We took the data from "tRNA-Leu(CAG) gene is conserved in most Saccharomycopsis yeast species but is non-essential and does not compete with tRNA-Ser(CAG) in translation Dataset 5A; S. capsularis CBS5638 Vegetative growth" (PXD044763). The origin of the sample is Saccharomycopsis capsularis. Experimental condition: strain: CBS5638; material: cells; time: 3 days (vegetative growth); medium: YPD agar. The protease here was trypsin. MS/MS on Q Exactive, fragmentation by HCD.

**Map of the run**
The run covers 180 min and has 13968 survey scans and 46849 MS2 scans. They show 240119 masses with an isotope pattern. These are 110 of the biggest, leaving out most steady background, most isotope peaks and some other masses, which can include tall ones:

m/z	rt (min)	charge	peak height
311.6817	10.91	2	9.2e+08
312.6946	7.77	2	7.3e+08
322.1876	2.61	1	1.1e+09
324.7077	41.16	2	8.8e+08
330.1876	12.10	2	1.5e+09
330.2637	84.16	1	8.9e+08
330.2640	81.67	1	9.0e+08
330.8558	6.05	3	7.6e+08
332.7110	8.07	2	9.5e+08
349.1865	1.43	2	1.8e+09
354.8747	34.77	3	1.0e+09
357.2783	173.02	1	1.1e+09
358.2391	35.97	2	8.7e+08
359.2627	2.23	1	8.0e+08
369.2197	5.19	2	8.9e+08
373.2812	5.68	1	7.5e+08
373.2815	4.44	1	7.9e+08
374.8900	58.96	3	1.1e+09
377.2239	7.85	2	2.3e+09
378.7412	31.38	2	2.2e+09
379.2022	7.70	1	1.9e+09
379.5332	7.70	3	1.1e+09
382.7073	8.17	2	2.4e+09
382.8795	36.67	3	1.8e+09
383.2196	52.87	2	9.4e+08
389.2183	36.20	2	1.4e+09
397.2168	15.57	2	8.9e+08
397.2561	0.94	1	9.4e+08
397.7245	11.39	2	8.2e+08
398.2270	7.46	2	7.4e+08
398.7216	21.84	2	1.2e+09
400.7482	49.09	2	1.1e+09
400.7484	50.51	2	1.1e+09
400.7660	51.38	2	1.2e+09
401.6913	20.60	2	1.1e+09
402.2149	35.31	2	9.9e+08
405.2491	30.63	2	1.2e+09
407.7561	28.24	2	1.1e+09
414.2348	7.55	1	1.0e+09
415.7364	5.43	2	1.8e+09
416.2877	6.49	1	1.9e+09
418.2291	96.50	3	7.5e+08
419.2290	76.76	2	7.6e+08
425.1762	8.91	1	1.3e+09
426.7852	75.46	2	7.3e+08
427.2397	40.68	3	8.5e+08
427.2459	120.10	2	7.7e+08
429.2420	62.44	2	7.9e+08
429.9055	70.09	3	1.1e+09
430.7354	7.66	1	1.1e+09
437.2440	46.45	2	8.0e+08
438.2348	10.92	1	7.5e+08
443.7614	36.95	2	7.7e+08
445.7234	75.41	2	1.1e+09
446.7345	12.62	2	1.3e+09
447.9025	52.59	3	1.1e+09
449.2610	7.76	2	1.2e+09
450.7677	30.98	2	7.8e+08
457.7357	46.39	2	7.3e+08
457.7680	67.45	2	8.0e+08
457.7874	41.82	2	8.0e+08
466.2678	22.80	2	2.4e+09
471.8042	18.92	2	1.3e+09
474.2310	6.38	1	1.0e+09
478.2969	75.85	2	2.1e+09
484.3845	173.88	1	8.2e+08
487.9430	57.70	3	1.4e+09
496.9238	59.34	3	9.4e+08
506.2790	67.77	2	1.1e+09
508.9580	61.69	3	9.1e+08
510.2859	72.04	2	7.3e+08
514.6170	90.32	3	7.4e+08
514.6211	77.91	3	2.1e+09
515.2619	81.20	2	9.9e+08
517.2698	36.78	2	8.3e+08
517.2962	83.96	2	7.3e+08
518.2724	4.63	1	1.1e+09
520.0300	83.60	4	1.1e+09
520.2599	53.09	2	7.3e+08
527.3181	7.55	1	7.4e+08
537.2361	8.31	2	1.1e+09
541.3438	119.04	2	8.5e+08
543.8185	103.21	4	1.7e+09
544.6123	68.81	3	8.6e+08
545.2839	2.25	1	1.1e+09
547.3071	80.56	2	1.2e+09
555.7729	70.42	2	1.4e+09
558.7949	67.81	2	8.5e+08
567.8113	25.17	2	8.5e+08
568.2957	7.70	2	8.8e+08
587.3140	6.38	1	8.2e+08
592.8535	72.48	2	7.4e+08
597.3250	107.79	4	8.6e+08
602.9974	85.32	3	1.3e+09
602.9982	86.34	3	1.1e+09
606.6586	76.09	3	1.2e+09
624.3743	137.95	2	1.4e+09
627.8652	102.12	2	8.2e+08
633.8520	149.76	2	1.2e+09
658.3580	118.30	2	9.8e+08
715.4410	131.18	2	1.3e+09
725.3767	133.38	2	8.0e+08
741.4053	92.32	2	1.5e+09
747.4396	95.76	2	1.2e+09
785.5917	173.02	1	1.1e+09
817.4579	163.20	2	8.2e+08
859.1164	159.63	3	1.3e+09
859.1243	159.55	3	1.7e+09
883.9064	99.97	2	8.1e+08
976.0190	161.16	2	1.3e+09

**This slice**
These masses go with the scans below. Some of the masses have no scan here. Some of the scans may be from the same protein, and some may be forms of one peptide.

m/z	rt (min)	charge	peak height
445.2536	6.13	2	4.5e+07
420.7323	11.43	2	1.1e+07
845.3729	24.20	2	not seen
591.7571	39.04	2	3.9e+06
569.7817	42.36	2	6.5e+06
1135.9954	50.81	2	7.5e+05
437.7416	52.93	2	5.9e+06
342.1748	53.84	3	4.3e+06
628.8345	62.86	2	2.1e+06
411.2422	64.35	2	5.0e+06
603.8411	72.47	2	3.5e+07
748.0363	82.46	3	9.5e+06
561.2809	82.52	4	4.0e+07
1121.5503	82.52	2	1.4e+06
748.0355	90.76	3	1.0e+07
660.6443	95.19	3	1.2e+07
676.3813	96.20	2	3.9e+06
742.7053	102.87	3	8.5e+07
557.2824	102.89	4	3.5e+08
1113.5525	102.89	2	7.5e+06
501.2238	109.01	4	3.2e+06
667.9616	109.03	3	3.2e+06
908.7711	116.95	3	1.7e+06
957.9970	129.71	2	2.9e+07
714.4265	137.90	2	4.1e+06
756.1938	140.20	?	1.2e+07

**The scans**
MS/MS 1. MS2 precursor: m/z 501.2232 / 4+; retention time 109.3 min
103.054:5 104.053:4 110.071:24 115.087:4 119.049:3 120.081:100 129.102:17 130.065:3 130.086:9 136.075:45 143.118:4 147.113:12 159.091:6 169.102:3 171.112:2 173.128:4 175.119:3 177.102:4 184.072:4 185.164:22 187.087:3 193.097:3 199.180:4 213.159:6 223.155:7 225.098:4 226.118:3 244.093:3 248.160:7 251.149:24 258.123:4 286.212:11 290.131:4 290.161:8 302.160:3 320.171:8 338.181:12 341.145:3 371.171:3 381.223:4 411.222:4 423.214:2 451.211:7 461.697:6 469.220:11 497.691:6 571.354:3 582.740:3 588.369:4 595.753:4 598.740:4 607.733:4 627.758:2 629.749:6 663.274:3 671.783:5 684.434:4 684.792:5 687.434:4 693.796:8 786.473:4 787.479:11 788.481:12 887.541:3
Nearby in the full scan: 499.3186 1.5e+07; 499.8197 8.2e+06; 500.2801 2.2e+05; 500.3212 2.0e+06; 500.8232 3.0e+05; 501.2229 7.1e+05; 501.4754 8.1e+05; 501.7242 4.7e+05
Call: HLSMFPQDLTYGYYTK + a calcium ion in place of two protons (+37.947 Da) (site open) 0.90
From: Acetyl-CoA hydrolase (DASC09_051350, A0AAV5QSB4, Saccharomycopsis crataegensis)
Assignments: y1 147.113, y2 248.160, y3 411.222, y11^2 693.796, b2 251.149, b3 338.181, b4 469.220, b8^2 497.691, y1-18 129.102, y1-17 130.086, y11-18^2 684.792, b3-18 320.171, b4-18 451.211, b10-18^2 595.753, a2 223.155, internal PQ 226.118, Imm-M 104.053, Imm-H 110.071, Imm-F 120.081, Imm-Y 136.075

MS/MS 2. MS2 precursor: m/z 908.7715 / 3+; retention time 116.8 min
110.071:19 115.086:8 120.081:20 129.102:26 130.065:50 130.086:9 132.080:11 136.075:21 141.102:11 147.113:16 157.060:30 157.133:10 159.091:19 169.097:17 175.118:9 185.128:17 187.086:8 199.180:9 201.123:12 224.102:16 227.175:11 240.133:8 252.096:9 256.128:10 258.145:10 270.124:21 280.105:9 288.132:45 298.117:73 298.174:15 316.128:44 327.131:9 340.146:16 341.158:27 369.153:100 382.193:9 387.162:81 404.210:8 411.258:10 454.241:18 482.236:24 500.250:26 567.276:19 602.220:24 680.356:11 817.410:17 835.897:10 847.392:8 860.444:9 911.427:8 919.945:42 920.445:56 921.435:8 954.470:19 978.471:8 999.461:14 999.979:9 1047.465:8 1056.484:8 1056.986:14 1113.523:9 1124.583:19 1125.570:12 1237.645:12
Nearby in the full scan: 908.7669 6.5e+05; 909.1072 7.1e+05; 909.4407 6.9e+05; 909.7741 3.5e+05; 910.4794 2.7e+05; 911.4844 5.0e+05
Call: EWALIDGTPASC[+57.0215]ADIGIHHLYQEK 0.99
From: Survival protein SurE-like phosphatase/nucleotidase domain-containing protein (DASC09_035980, A0AAV5QN06, Saccharomycopsis crataegensis)
Assignments: y1 147.113, y3 404.210, y4 567.276, y5 680.356, y6 817.410, y7 954.470, y9 1124.583, y10 1237.645, y14^2 835.897, y16^2 919.945, y19^2 1056.484, b2 316.128, b3 387.162, b4 500.250, y1-18 129.102, y1-17 130.086, y2-18 258.145, y2-17^2 130.065, y16-17^2 911.427, y19-18^2 1047.465, b2-18 298.117, b3-18 369.153, b4-18 482.236, a2 288.132, internal PA-28 141.102, internal AL-28 157.133, internal PA 169.097, internal AL 185.128, internal LI-28 199.180, internal LI 227.175, internal GTP 256.128, internal PASC[+57.0215]AD 602.220, Imm-H 110.071, Imm-Y 136.075, Imm-W 159.091, y16^2+i 920.445, y19^2+i 1056.986

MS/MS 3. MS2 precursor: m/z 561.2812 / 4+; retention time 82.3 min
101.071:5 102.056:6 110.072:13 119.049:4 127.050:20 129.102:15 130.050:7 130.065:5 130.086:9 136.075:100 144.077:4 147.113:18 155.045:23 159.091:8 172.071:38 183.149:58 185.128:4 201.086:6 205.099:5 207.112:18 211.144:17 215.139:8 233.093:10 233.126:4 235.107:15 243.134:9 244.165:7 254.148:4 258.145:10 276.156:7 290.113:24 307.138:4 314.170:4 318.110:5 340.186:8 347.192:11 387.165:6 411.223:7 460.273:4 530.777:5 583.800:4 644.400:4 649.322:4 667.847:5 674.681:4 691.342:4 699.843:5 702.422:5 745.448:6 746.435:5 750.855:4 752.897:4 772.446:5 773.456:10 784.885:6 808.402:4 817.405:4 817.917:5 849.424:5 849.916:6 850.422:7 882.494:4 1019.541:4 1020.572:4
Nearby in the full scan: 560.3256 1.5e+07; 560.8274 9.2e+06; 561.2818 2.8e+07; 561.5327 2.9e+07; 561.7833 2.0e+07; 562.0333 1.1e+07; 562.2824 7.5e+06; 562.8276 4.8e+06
Call: GNYPIEAVTMM[+15.9949]HHTALLAEK 0.85; or GNYPIEAVTM[+15.9949]MHHTALLAEK 0.15
Localization is not certain.
From: Pyruvate kinase (DASC09_000290, A0AAV5QDD5, Saccharomycopsis crataegensis)
Assignments, taking the likeliest candidate: y1 147.113, y2 276.156, y3 347.192, y4 460.273, y6 644.400, y7 745.448, y8 882.494, y10^2 583.800, y11^2 649.322, y12^2 699.843, y14^2 784.885, y15^2 849.424, b2 172.071, y1-18 129.102, y1-17 130.086, y2-18 258.145, y12-64^2 667.847, y12-17^2 691.342, y14-64^2 752.897, b2-17 155.045, b3-17 318.110, a2 144.077, a3 307.138, internal PI-28 183.149, internal AL 185.128, internal EA 201.086, internal TM-28 205.099, internal PI 211.144, internal IE-28 215.139, internal TM 233.093, internal IE 243.134, internal IEA 314.170, internal PIE 340.186, internal PIEA 411.223, Imm-E 102.056, Imm-H 110.072, Imm-Y 136.075

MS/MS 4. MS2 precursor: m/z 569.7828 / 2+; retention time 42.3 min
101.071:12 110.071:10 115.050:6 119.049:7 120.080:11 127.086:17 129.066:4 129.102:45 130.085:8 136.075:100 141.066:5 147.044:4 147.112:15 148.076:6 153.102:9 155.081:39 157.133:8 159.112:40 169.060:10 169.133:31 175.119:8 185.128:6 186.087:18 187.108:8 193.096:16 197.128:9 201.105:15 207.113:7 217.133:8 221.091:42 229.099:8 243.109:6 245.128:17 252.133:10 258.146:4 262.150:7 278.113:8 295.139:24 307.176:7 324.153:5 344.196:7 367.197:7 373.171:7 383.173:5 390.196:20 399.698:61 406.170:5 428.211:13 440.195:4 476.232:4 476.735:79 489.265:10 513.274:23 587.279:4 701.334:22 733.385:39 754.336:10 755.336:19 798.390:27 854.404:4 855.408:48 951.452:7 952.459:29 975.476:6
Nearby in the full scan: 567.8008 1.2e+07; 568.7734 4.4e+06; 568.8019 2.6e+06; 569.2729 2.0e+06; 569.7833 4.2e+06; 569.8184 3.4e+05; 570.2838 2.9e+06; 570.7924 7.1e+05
Call: YGGQPFVNEK 0.99
From: Ggc1 protein (DASC09_060510, A0AAV5QUW7, Saccharomycopsis crataegensis)
Assignments: y1 147.112, y3 390.196, y4 489.265, y6 733.385, y6^2 367.197, y9 975.476, b2 221.091, b3 278.113, b4 406.170, y1-18 129.102, y1-17 130.085, y2-18 258.146, y3-17 373.171, a2 193.096, internal GGQ 243.109, internal PFV 344.196, internal PFVNE 587.279, Imm-Q 101.071, Imm-F 120.080, Imm-Y 136.075

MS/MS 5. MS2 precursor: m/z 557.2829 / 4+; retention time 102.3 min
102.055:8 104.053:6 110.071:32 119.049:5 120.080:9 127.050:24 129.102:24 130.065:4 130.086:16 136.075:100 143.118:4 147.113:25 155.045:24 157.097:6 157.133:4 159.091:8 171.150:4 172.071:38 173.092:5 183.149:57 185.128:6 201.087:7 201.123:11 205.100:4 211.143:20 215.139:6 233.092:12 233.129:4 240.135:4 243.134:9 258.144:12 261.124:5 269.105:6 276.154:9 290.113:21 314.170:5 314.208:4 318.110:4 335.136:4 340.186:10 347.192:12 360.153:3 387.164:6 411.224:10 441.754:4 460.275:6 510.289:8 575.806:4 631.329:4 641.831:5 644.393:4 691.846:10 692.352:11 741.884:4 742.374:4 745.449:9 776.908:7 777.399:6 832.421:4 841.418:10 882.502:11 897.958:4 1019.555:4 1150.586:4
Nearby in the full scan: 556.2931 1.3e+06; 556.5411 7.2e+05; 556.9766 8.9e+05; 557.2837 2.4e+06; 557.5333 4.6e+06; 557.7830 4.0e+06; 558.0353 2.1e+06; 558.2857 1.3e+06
Compared with scan 3, the neutral mass is about 15.99 Da lighter. Shared peaks include that scan's b2, y1, y2, y3, y4, y6, y7 and y8. Shifted by that mass, divided by the ion's charge: scan 3's y10^2 to 575.806, y12^2 to 691.846, y15^2 to 841.418.
Call: GNYPIEAVTMMHHTALLAEK 0.99
From: Pyruvate kinase (DASC09_000290, A0AAV5QDD5, Saccharomycopsis crataegensis)
Assignments: y1 147.113, y2 276.154, y3 347.192, y4 460.275, y6 644.393, y7 745.449, y8 882.502, y8^2 441.754, y9 1019.555, y9^2 510.289, y10 1150.586, y10^2 575.806, y12^2 691.846, y14^2 776.908, y15^2 841.418, y16^2 897.958, y17^3 631.329, b2 172.071, b3 335.136, y1-18 129.102, y1-17 130.086, y2-18 258.144, y15-18^2 832.421, b2-17 155.045, b3-17 318.110, internal AL-28 157.133, internal TA 173.092, internal PI-28 183.149, internal AL 185.128, internal EA 201.087, internal VT 201.123, internal TM-28 205.100, internal PI 211.143, internal IE-28 215.139, internal TM 233.092, internal YP-28 233.129, internal IE 243.134, internal YP 261.124, internal MH 269.105, internal IEA 314.170, internal PIE 340.186, internal PIEA 411.224, Imm-E 102.055, Imm-M 104.053, Imm-H 110.071, Imm-Y 136.075, y12^2+i 692.352

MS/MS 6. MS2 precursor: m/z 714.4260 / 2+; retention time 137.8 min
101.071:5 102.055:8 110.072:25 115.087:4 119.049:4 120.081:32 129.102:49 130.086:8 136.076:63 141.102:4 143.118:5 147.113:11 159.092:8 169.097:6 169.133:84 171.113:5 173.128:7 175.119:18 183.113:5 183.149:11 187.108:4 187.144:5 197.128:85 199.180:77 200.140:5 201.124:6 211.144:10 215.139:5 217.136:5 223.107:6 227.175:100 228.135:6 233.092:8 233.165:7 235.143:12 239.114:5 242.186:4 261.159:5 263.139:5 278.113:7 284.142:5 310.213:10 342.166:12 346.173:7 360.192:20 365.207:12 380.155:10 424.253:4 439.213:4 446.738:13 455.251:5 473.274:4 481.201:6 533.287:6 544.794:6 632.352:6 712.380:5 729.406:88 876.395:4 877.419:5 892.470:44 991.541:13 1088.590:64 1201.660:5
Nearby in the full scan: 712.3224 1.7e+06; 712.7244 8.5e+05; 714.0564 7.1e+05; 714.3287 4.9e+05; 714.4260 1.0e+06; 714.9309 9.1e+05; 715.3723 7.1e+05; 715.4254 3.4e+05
Call: ILLPVYPVLNMR 0.99
From: Trafficking protein particle complex II-specific subunit 65 IgD3 domain-containing protein (DASC09_039860, A0AAV5QQ21, Saccharomycopsis crataegensis)
Assignments: y1 175.119, y4 533.287, y5 632.352, y6 729.406, y6^2 365.207, y7 892.470, y7^2 446.738, y8 991.541, y9 1088.590, y9^2 544.794, b2 227.175, y6-17 712.380, a2 199.180, internal PV-28 169.133, internal LP-28 183.149, internal PV 197.128, internal LN-28 200.140, internal LP 211.144, internal LN 228.135, internal VY-28 235.143, internal VY 263.139, internal LPV 310.213, internal PVY 360.192, internal PVLN 424.253, internal LPVY 473.274, Imm-Y 136.076

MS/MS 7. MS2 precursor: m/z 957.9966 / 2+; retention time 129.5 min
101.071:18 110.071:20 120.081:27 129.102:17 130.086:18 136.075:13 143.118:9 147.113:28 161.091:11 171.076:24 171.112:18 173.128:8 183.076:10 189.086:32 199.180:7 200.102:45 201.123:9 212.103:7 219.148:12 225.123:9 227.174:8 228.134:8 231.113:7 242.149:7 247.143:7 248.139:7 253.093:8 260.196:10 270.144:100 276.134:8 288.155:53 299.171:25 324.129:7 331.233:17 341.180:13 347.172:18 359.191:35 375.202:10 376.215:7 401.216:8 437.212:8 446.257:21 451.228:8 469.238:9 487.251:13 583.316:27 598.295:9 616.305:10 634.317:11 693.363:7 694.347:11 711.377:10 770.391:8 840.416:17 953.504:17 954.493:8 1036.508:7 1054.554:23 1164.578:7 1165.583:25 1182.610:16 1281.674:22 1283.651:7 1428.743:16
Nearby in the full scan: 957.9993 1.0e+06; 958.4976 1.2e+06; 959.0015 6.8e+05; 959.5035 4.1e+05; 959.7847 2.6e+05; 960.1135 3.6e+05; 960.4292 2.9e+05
Call: STVAQFVQTLEQHDALK 0.99
From: ATP synthase subunit alpha (DASC09_000490, A0AAV5QDC8, Saccharomycopsis crataegensis)
Assignments: y1 147.113, y2 260.196, y3 331.233, y4 446.257, y5 583.316, y6 711.377, y7 840.416, y8 953.504, y9 1054.554, y10 1182.610, y11 1281.674, y12 1428.743, b2 189.086, b3 288.155, b4 359.191, b5 487.251, b6 634.317, y1-18 129.102, y1-17 130.086, y6-18 693.363, y6-17 694.347, y10-17 1165.583, y13-17^2 770.391, b2-18 171.076, b3-18 270.144, b4-18 341.180, b5-18 469.238, b6-18 616.305, a2 161.091, internal VA-28 143.118, internal VA 171.112, internal TV-28 173.128, internal AQ 200.102, internal TV 201.123, internal FV-28 219.148, internal VQ 228.134, internal FV 247.143, internal QF-28 248.139, internal HD 253.093, internal QF 276.134, internal VAQ 299.171, internal HDA 324.129, internal AQF 347.172, internal QFV 375.202, internal HDAL 437.212, Imm-Q 101.071, Imm-H 110.071, Imm-F 120.081

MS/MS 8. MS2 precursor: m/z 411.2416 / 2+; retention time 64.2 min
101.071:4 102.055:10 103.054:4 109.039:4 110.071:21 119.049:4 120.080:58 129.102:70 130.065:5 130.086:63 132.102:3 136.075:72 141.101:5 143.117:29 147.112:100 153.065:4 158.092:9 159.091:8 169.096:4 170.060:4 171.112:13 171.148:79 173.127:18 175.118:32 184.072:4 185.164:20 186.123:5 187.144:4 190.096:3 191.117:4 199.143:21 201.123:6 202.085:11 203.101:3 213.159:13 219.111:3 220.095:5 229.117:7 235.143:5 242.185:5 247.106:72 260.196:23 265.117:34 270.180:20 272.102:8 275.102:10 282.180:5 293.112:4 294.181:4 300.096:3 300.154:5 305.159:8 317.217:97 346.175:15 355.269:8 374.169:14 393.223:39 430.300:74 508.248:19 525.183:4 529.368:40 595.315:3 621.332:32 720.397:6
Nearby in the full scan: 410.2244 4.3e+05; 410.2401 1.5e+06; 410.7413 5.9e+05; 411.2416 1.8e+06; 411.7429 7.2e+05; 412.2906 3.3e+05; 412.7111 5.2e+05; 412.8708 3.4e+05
Call: EYVLGLK 0.98
From: Ggc1 protein (DASC09_060510, A0AAV5QUW7, Saccharomycopsis crataegensis)
Assignments: y1 147.112, y2 260.196, y3 317.217, y4 430.300, y5 529.368, b2 293.112, y1-18 129.102, y1-17 130.086, y2-18 242.185, b2-18 275.102, b3-18 374.169, a1 102.055, a2 265.117, internal LG-28 143.117, internal LG 171.112, internal VL-28 185.164, internal VL 213.159, internal VLG 270.180, Imm-Y 136.075

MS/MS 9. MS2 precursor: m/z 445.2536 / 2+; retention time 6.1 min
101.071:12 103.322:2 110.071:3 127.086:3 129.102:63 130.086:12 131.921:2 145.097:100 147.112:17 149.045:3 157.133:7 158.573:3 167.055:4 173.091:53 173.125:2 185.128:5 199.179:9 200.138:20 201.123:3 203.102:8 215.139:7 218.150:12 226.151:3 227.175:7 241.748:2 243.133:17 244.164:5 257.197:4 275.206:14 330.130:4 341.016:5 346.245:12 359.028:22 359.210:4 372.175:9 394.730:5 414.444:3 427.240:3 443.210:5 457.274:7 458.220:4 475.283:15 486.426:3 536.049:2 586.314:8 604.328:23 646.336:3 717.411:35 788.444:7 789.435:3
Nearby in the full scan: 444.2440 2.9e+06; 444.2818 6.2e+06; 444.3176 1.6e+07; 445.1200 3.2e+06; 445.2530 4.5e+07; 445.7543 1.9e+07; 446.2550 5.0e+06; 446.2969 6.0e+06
Call: TAIEEAKK 0.99
From: Pyruvate kinase (DASC09_000290, A0AAV5QDD5, Saccharomycopsis crataegensis)
Assignments: y1 147.112, y2 275.206, y3 346.245, y4 475.283, y5 604.328, y6 717.411, y6^2 359.210, y7 788.444, y7^2 394.730, b2 173.091, y1-18 129.102, y1-17 130.086, y2-18 257.197, y4-18 457.274, y5-18 586.314, a2 145.097, internal AI-28 157.133, internal AI 185.128, internal AK 200.138, internal IE-28 215.139, internal IE 243.133, internal EEA 330.130, internal IEE 372.175, internal AIEE 443.210, internal EEAK 458.220

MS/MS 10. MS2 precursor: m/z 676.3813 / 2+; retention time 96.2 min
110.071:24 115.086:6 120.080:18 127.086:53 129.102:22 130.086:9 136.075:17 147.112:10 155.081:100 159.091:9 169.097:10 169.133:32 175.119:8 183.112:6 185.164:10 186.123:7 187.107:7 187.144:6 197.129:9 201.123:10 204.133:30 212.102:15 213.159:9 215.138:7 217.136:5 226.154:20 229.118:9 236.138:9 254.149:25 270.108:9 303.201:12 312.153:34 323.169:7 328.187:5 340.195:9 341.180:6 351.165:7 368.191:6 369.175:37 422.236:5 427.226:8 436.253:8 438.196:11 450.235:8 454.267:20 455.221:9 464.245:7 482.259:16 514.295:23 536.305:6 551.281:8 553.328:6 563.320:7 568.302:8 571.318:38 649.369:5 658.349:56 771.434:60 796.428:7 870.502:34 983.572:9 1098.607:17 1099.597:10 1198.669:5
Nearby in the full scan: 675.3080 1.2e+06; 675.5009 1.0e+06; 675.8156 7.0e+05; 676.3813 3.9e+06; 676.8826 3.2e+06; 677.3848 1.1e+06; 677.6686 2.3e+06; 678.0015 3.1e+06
Call: GPVDLVISGPNVGK 0.99
From: Survival protein SurE-like phosphatase/nucleotidase domain-containing protein (DASC09_035980, A0AAV5QN06, Saccharomycopsis crataegensis)
Assignments: y1 147.112, y2 204.133, y3 303.201, y5 514.295, y6 571.318, y7 658.349, y8 771.434, y9 870.502, y11 1098.607, b2 155.081, b3 254.149, b4 369.175, b5 482.259, y1-18 129.102, y1-17 130.086, y2-18 186.123, y2-17 187.107, b3-18 236.138, b4-18 351.165, b5-18 464.245, b6-18 563.320, a2 127.086, a3 226.154, a4 341.180, a5 454.267, internal PV-28 169.133, internal IS-18 183.112, internal LV-28 185.164, internal PV 197.129, internal IS 201.123, internal PN 212.102, internal LV 213.159, internal DL 229.118, internal PVD 312.153, internal VDL 328.187, internal GPNV 368.191

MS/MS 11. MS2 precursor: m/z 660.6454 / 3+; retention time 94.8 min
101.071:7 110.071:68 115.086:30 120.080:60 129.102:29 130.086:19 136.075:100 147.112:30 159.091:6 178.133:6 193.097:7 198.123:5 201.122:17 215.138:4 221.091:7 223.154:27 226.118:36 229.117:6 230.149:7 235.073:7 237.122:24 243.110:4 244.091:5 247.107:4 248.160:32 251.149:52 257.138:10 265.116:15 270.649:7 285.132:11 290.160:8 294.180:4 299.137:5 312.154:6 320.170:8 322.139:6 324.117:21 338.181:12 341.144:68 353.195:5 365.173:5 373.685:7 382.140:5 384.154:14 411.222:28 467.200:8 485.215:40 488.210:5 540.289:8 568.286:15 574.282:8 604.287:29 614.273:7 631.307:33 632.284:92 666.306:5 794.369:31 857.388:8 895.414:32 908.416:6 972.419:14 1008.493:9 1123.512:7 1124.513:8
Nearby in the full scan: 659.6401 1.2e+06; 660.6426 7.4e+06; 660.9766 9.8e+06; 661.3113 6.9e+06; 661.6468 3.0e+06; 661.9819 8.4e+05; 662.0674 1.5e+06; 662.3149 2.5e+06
Against scan 1, this peptide measures about 21.95 Da lighter. The peaks in common include scan 1's b2, b3, y1, y2 and y3.
Call: HLSM[+15.9949]FPQDLTYGYYTK 0.99
From: Acetyl-CoA hydrolase (DASC09_051350, A0AAV5QSB4, Saccharomycopsis crataegensis)
Assignments: y1 147.112, y2 248.160, y3 411.222, y4 574.282, y5 631.307, y6 794.369, y7 895.414, y8 1008.493, b2 251.149, b3 338.181, b4 485.215, b4^2 243.110, b5 632.284, b6^2 365.173, b7 857.388, b8 972.419, y1-18 129.102, y1-17 130.086, y2-18 230.149, b3-18 320.170, b4-18 467.200, b5-64 568.286, b5-18 614.273, b8-64 908.416, b11-18^2 666.306, a2 223.154, a5 604.287, internal YG-28 193.097, internal PQ-28 198.123, internal LS 201.122, internal LT 215.138, internal YG 221.091, internal PQ 226.118, internal DL 229.117, internal SM[+15.9949] 235.073, internal TY-28 237.122, internal QD 244.091, internal TY-18 247.107, internal TY 265.116, internal TYG 322.139, internal PQD 341.144, internal SM[+15.9949]F 382.140, internal YGY 384.154, internal FPQD 488.210, Imm-Q 101.071, Imm-H 110.071, Imm-F 120.080, Imm-Y 136.075

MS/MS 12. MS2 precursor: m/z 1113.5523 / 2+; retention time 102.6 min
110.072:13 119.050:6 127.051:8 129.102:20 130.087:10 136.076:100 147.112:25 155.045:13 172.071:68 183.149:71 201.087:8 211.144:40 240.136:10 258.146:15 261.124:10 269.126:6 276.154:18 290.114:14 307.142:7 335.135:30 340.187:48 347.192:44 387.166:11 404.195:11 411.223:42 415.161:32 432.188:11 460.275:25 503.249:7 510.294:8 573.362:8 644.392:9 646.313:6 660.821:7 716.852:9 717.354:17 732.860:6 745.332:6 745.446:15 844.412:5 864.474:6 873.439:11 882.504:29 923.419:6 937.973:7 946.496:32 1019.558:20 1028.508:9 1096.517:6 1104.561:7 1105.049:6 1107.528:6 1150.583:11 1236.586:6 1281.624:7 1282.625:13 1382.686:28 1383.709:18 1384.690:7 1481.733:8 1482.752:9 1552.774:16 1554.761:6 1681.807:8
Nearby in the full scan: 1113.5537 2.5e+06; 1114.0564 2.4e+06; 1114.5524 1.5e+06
The same neutral mass as scan 5, in a different charge state and at about the same time. Shared peaks include scan 5's y2, y3, y4, y6, y7, y8, y9 and y10.
Call: GNYPIEAVTMMHHTALLAEK 0.99
From: Pyruvate kinase (DASC09_000290, A0AAV5QDD5, Saccharomycopsis crataegensis)
Assignments: y1 147.112, y2 276.154, y3 347.192, y4 460.275, y5 573.362, y6 644.392, y7 745.446, y8 882.504, y9 1019.558, y10 1150.583, y11 1281.624, y12 1382.686, y13 1481.733, y14 1552.774, y15 1681.807, y17^2 946.496, b2 172.071, b3 335.135, b4 432.188, b8 844.412, y1-18 129.102, y1-17 130.087, y2-18 258.146, y13-17^2 732.860, y17-17^2 937.973, b2-17 155.045, b4-17 415.161, a3 307.142, p-18^2 1104.561, p-17^2 1105.049, internal PI-28 183.149, internal EA 201.087, internal PI 211.144, internal YP 261.124, internal PIE 340.187, internal PIEA 411.223, internal YPIE 503.249, internal PIEAV 510.294, Imm-H 110.072, Imm-Y 136.076

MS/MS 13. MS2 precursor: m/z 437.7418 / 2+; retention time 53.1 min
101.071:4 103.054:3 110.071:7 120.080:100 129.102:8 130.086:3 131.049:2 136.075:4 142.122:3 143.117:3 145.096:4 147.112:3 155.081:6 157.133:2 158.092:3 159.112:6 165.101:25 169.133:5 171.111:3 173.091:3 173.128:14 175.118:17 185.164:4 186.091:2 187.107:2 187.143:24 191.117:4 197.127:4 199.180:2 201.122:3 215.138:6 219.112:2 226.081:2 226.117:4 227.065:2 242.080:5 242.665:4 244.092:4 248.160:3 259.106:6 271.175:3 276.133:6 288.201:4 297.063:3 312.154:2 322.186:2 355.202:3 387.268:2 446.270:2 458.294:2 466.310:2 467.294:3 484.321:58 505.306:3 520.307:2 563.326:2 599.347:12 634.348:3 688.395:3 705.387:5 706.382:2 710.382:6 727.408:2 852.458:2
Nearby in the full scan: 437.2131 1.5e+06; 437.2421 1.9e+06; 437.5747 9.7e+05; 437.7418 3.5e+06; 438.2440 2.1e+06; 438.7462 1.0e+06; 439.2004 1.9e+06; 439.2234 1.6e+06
Call: FQDPVLR 0.99
From: Vacuolar protein sorting-associated protein 1 (DASC09_013730, A0AAV5QIS5, Saccharomycopsis crataegensis)
Assignments: y1 175.118, y2 288.201, y3 387.268, y4 484.321, y4^2 242.665, y5 599.347, y6 727.408, b2 276.133, y1-17 158.092, y2-17 271.175, y4-18 466.310, y4-17 467.294, y6-17 710.382, y6-18^2 355.202, b2-17 259.106, internal PV-28 169.133, internal PV 197.127, internal QD 244.092, internal DPV 312.154, Imm-Q 101.071, Imm-F 120.080

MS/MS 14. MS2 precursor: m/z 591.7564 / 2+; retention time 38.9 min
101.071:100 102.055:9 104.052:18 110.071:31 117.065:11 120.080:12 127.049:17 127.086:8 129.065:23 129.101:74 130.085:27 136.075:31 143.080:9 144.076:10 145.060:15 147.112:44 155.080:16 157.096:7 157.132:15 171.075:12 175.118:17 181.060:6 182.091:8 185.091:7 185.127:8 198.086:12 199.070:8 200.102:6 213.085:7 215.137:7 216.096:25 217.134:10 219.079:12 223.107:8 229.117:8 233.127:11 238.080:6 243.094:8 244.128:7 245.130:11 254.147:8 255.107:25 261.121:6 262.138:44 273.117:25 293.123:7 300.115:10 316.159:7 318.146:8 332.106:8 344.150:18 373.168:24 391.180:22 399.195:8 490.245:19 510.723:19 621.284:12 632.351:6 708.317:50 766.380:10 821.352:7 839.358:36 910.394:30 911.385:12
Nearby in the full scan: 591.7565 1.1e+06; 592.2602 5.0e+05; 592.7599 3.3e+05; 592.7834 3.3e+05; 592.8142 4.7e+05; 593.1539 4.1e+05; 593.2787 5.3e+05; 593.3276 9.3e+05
Call: GSQAMSMVEDK 0.99
From: Vacuolar protein sorting-associated protein 1 (DASC09_013730, A0AAV5QIS5, Saccharomycopsis crataegensis)
Assignments: y1 147.112, y2 262.138, y3 391.180, y4 490.245, y5 621.284, y6 708.317, y7 839.358, y8 910.394, b2 145.060, b3 273.117, b4 344.150, y1-18 129.101, y1-17 130.085, y2-18 244.128, y3-18 373.168, y7-18 821.352, y9-18^2 510.723, b2-18 127.049, b3-18 255.107, a2 117.065, a4 316.159, internal SQ-18 198.086, internal QA 200.102, internal SQ 216.096, internal MS 219.079, internal VE 229.117, internal SMV 318.146, Imm-Q 101.071, Imm-E 102.055, Imm-M 104.052

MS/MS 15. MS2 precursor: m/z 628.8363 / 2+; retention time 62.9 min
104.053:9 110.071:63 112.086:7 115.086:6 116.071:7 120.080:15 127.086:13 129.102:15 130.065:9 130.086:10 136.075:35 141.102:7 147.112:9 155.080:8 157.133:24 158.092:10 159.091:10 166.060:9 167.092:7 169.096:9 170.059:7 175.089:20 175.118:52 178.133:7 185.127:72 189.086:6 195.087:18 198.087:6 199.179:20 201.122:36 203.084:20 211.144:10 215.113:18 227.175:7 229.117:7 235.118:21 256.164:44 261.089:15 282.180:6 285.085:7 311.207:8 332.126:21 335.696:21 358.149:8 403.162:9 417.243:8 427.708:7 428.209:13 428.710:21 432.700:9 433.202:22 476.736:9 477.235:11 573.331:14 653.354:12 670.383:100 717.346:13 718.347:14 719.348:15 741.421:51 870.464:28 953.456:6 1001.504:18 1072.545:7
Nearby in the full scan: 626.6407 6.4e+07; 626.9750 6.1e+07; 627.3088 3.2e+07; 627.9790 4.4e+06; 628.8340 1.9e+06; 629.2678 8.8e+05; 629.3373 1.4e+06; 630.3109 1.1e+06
Call: LAAMEAPPSTLR 0.99
From: Vacuolar protein sorting-associated protein 1 (DASC09_013730, A0AAV5QIS5, Saccharomycopsis crataegensis)
Assignments: y1 175.118, y5 573.331, y6 670.383, y6^2 335.696, y7 741.421, y8 870.464, y9 1001.504, y10 1072.545, b2 185.127, b3 256.164, y1-17 158.092, y6-17 653.354, a2 157.133, internal AP-28 141.102, internal AP 169.096, internal AM-28 175.089, internal ST 189.086, internal AM 203.084, internal ME 261.089, internal AME 332.126, internal AAME 403.162, Imm-M 104.053, Imm-R-17 112.086

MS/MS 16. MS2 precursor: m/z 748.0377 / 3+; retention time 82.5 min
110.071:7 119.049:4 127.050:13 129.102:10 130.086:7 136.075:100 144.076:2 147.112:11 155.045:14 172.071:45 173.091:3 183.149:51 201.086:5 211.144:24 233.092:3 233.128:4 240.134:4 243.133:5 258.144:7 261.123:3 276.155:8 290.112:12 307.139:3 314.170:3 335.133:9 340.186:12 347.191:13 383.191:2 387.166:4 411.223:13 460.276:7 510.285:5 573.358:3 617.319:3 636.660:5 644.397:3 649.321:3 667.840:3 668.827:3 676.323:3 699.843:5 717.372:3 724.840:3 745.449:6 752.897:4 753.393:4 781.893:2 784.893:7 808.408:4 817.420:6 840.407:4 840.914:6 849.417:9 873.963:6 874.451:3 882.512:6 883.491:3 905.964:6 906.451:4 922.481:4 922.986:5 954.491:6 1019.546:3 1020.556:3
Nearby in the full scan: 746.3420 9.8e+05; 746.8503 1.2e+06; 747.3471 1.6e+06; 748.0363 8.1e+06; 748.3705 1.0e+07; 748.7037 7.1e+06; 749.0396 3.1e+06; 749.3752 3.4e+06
The same neutral mass as scan 3, in a different charge state and at about the same time. A modification may sit on another residue here, which would move the fragments between the two sites. Recurring here: that scan's y4, y6, y7, y8, y11^2, y12^2, y14^2 and y15^2.
Call: GNYPIEAVTM[+15.9949]MHHTALLAEK 0.50; or GNYPIEAVTMM[+15.9949]HHTALLAEK 0.45
Localization is not certain.
From: Pyruvate kinase (DASC09_000290, A0AAV5QDD5, Saccharomycopsis crataegensis)
Assignments, taking the likeliest candidate: y1 147.112, y2 276.155, y3 347.191, y4 460.276, y5 573.358, y6 644.397, y7 745.449, y8 882.512, y9 1019.546, y9^2 510.285, y11^2 649.321, y12^2 699.843, y14^2 784.893, y15^2 849.417, y16^2 905.964, y17^2 954.491, y17^3 636.660, b2 172.071, b3 335.133, y1-18 129.102, y1-17 130.086, y2-18 258.144, y11-64^2 617.319, y14-64^2 752.897, y15-64^2 817.420, y15-18^2 840.407, y15-17^2 840.914, y16-64^2 873.963, y17-64^2 922.481, b2-17 155.045, a2 144.076, a3 307.139, internal TA 173.091, internal PI-28 183.149, internal EA 201.086, internal PI 211.144, internal YP-28 233.128, internal IE 243.133, internal YP 261.123, internal IEA 314.170, internal PIE 340.186, internal PIEA 411.223, Imm-H 110.071, Imm-Y 136.075, y14-64^2+i 753.393, y17-64^2+i 922.986, y9+i 1020.556

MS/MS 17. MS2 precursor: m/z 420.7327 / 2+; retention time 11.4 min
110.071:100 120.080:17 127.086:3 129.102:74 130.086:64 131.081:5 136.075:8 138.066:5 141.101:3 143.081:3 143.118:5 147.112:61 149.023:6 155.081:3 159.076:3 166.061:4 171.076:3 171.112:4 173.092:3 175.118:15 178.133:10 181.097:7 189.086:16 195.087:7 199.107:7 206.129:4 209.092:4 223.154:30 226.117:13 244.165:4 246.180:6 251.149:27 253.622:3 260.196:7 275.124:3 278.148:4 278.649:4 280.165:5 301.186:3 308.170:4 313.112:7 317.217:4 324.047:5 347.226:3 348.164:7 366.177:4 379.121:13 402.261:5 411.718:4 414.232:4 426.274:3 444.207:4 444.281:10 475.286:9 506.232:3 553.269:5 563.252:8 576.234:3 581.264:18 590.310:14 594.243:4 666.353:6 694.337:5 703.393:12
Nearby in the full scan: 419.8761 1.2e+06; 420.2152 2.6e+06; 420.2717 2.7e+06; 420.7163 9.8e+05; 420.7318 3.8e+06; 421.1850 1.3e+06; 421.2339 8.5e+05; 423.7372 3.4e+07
Call: HLDGTGIK 0.99
From: Xdj1 protein (DASC09_054490, A0AAV5QTS5, Saccharomycopsis crataegensis)
Assignments: y1 147.112, y2 260.196, y3 317.217, y5 475.286, y6 590.310, y7 703.393, b2 251.149, b3 366.177, b6 581.264, y1-18 129.102, y1-17 130.086, b3-18 348.164, b5-18 506.232, b5-18^2 253.622, b6-18 563.252, a2 223.154, a6 553.269, internal GT-28 131.081, internal GI-28 143.118, internal GT 159.076, internal GI 171.112, Imm-H 110.071

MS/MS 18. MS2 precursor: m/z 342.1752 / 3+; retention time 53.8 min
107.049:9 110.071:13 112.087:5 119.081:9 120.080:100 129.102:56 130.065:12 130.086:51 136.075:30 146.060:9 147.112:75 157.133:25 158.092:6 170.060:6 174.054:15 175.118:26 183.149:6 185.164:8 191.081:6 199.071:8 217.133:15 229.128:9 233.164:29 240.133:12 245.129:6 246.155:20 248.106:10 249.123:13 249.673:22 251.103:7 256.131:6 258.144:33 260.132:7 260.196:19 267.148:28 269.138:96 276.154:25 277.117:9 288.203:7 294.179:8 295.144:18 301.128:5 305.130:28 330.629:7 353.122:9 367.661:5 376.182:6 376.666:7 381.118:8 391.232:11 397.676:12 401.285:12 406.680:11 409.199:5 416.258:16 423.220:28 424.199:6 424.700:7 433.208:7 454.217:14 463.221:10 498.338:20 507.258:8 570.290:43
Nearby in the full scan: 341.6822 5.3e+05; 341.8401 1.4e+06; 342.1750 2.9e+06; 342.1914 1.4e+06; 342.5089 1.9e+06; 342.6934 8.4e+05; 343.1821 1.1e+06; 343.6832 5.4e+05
Call: VLSVGDGIAR and a calcium ion in place of two protons (+37.947 Da), position not fixed by the fragments 0.40
From: ATP synthase subunit alpha (DASC09_000490, A0AAV5QDC8, Saccharomycopsis crataegensis), if the peptide is right
Assignments: y1 175.118, y2 246.155, y4 416.258, y8^2 406.680, y9^2 463.221, y1-17 158.092, y2-17 229.128, y8-18^2 397.676, y9-18^2 454.217, a2 185.164, Imm-R-17 112.087

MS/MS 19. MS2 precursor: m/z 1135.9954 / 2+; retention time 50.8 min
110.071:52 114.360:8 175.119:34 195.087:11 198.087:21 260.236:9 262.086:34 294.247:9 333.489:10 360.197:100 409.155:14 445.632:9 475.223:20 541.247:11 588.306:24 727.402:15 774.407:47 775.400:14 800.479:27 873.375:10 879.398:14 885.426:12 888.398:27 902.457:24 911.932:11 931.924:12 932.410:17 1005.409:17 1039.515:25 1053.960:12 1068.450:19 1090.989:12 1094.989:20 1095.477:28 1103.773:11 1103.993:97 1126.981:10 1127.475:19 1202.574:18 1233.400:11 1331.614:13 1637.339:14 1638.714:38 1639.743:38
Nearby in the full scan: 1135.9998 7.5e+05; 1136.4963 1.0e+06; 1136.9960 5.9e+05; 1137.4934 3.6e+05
Call: not identified

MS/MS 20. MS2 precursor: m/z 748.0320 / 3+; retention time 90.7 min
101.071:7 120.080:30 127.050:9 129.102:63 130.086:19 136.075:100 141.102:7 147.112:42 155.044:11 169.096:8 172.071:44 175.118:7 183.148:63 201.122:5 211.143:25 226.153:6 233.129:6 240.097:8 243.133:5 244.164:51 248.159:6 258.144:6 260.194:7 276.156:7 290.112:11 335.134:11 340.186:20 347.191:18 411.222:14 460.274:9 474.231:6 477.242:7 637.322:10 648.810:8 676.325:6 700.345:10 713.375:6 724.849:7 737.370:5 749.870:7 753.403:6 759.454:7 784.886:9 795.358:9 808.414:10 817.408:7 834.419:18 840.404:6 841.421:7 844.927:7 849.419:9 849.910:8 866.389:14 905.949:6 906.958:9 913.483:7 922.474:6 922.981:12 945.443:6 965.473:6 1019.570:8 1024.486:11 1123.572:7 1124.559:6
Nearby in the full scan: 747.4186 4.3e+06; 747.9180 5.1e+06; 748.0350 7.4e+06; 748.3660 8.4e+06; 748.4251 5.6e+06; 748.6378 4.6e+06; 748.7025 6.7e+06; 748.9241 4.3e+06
Call: GNYPIEAVTM[+15.9949]MHHTALLAEK 0.50; or GNYPIEAVTMM[+15.9949]HHTALLAEK 0.50
Localization is not certain.
From: Pyruvate kinase (DASC09_000290, A0AAV5QDD5, Saccharomycopsis crataegensis)
Assignments, taking the likeliest candidate: y1 147.112, y2 276.156, y3 347.191, y4 460.274, y9 1019.570, y14^2 784.886, y15^2 849.419, y16^2 905.949, b2 172.071, b3 335.134, y1-18 129.102, y1-17 130.086, y2-18 258.144, y15-18^2 840.404, b2-17 155.044, internal PIE 340.186, internal PIEA 411.222, Imm-Y 136.075

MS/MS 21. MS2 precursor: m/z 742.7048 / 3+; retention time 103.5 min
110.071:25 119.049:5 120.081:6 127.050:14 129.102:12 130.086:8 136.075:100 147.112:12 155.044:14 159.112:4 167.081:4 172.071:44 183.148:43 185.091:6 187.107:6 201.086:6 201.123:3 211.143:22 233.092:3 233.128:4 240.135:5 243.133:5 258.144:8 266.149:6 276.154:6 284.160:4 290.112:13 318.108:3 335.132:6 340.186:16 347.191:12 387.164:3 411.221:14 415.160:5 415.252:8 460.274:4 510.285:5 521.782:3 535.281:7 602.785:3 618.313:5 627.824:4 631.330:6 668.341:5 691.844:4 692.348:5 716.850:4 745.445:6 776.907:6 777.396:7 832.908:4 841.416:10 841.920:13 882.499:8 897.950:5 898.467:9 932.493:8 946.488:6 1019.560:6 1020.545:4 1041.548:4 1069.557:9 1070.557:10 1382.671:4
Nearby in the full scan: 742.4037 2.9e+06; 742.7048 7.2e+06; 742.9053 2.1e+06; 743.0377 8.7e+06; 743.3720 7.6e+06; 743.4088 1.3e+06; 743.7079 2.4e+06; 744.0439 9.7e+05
The same neutral mass as scan 12, at another charge. The peaks in common include scan 12's y2, y3, y4, y7, y8, y9, y12 and y17^2.
Call: GNYPIEAVTMMHHTALLAEK 0.99
From: Pyruvate kinase (DASC09_000290, A0AAV5QDD5, Saccharomycopsis crataegensis)
Assignments: y1 147.112, y2 276.154, y3 347.191, y4 460.274, y7 745.445, y8 882.499, y9 1019.560, y9^2 510.285, y12 1382.671, y12^2 691.844, y14^2 776.907, y15^2 841.416, y16^2 897.950, y17^2 946.488, y17^3 631.330, b2 172.071, b3 335.132, y1-18 129.102, y1-17 130.086, y2-18 258.144, y15-17^2 832.908, b2-17 155.044, b3-17 318.108, b4-17 415.160, internal PI-28 183.148, internal EA 201.086, internal VT 201.123, internal PI 211.143, internal IE 243.133, internal PIE 340.186, internal PIEA 411.221, Imm-H 110.071, Imm-Y 136.075, y12^2+i 692.348, y15^2+i 841.920

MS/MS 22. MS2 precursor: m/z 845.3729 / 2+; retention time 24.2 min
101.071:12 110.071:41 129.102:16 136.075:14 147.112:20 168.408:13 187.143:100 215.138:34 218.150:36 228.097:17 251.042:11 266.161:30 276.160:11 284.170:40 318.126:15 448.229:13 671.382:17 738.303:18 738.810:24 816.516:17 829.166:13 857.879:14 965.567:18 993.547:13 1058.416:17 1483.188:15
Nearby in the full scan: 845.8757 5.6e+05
Call: none found

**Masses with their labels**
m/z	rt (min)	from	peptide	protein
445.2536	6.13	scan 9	TAIEEAKK	Pyruvate kinase (A0AAV5QDD5)
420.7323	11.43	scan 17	HLDGTGIK	Xdj1 protein (A0AAV5QTS5)
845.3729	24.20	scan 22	not assigned	-
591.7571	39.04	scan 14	GSQAMSMVEDK	Vacuolar protein sorting-associated protein 1 (A0AAV5QIS5)
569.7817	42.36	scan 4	YGGQPFVNEK	Ggc1 protein (A0AAV5QUW7)
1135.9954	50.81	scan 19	not assigned	-
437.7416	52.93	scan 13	FQDPVLR	Vacuolar protein sorting-associated protein 1 (A0AAV5QIS5)
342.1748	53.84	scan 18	VLSVGDGIAR plus a calcium ion in place of two protons (+37.947 Da), site not determined (only a guess)	ATP synthase subunit alpha (A0AAV5QDC8), if the peptide is right
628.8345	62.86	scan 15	LAAMEAPPSTLR	Vacuolar protein sorting-associated protein 1 (A0AAV5QIS5)
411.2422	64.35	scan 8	EYVLGLK	Ggc1 protein (A0AAV5QUW7)
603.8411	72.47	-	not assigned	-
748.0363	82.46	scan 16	GNYPIEAVTM[+15.9949]MHHTALLAEK (site uncertain)	Pyruvate kinase (A0AAV5QDD5)
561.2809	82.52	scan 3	GNYPIEAVTMM[+15.9949]HHTALLAEK (site uncertain)	Pyruvate kinase (A0AAV5QDD5)
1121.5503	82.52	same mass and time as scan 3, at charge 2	GNYPIEAVTMM[+15.9949]HHTALLAEK (site uncertain)	Pyruvate kinase (A0AAV5QDD5)
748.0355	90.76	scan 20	GNYPIEAVTM[+15.9949]MHHTALLAEK (site uncertain)	Pyruvate kinase (A0AAV5QDD5)
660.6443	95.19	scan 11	HLSM[+15.9949]FPQDLTYGYYTK	Acetyl-CoA hydrolase (A0AAV5QSB4)
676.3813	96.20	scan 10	GPVDLVISGPNVGK	Survival protein SurE-like phosphatase/nucleotidase domain-containing protein (A0AAV5QN06)
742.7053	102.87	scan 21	GNYPIEAVTMMHHTALLAEK	Pyruvate kinase (A0AAV5QDD5)
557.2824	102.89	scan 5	GNYPIEAVTMMHHTALLAEK	Pyruvate kinase (A0AAV5QDD5)
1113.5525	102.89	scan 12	GNYPIEAVTMMHHTALLAEK	Pyruvate kinase (A0AAV5QDD5)
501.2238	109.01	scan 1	HLSMFPQDLTYGYYTK with a calcium ion in place of two protons (+37.947 Da); the site is not settled	Acetyl-CoA hydrolase (A0AAV5QSB4)
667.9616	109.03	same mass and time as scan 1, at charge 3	HLSMFPQDLTYGYYTK and a calcium ion in place of two protons (+37.947 Da), position not fixed by the fragments	Acetyl-CoA hydrolase (A0AAV5QSB4)
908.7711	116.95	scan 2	EWALIDGTPASC[+57.0215]ADIGIHHLYQEK	Survival protein SurE-like phosphatase/nucleotidase domain-containing protein (A0AAV5QN06)
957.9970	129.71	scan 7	STVAQFVQTLEQHDALK	ATP synthase subunit alpha (A0AAV5QDC8)
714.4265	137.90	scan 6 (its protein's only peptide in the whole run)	ILLPVYPVLNMR	Trafficking protein particle complex II-specific subunit 65 IgD3 domain-containing protein (A0AAV5QQ21) (rests on one peptide)
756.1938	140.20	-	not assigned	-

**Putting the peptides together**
- Scans 2 and 10: 2 peptides of Survival protein SurE-like phosphatase/nucleotidase domain-containing protein (DASC09_035980, A0AAV5QN06, Saccharomycopsis crataegensis). These scans cover residues 88-125 of its 307 residues.
- Scans 3, 5, 9, 12, 16, 20 and 21: 2 peptides of Pyruvate kinase (DASC09_000290, A0AAV5QDD5, Saccharomycopsis crataegensis). These scans cover residues 343-362 and 467-474 of its 505 residues.
- Scans 4 and 8: 2 peptides of Ggc1 protein (DASC09_060510, A0AAV5QUW7, Saccharomycopsis crataegensis). These scans cover residues 92-101 and 198-204 of its 301 residues.
- Scans 13, 14 and 15: 3 peptides of Vacuolar protein sorting-associated protein 1 (DASC09_013730, A0AAV5QIS5, Saccharomycopsis crataegensis). These scans cover residues 434-440, 512-522 and 571-582 of its 681 residues.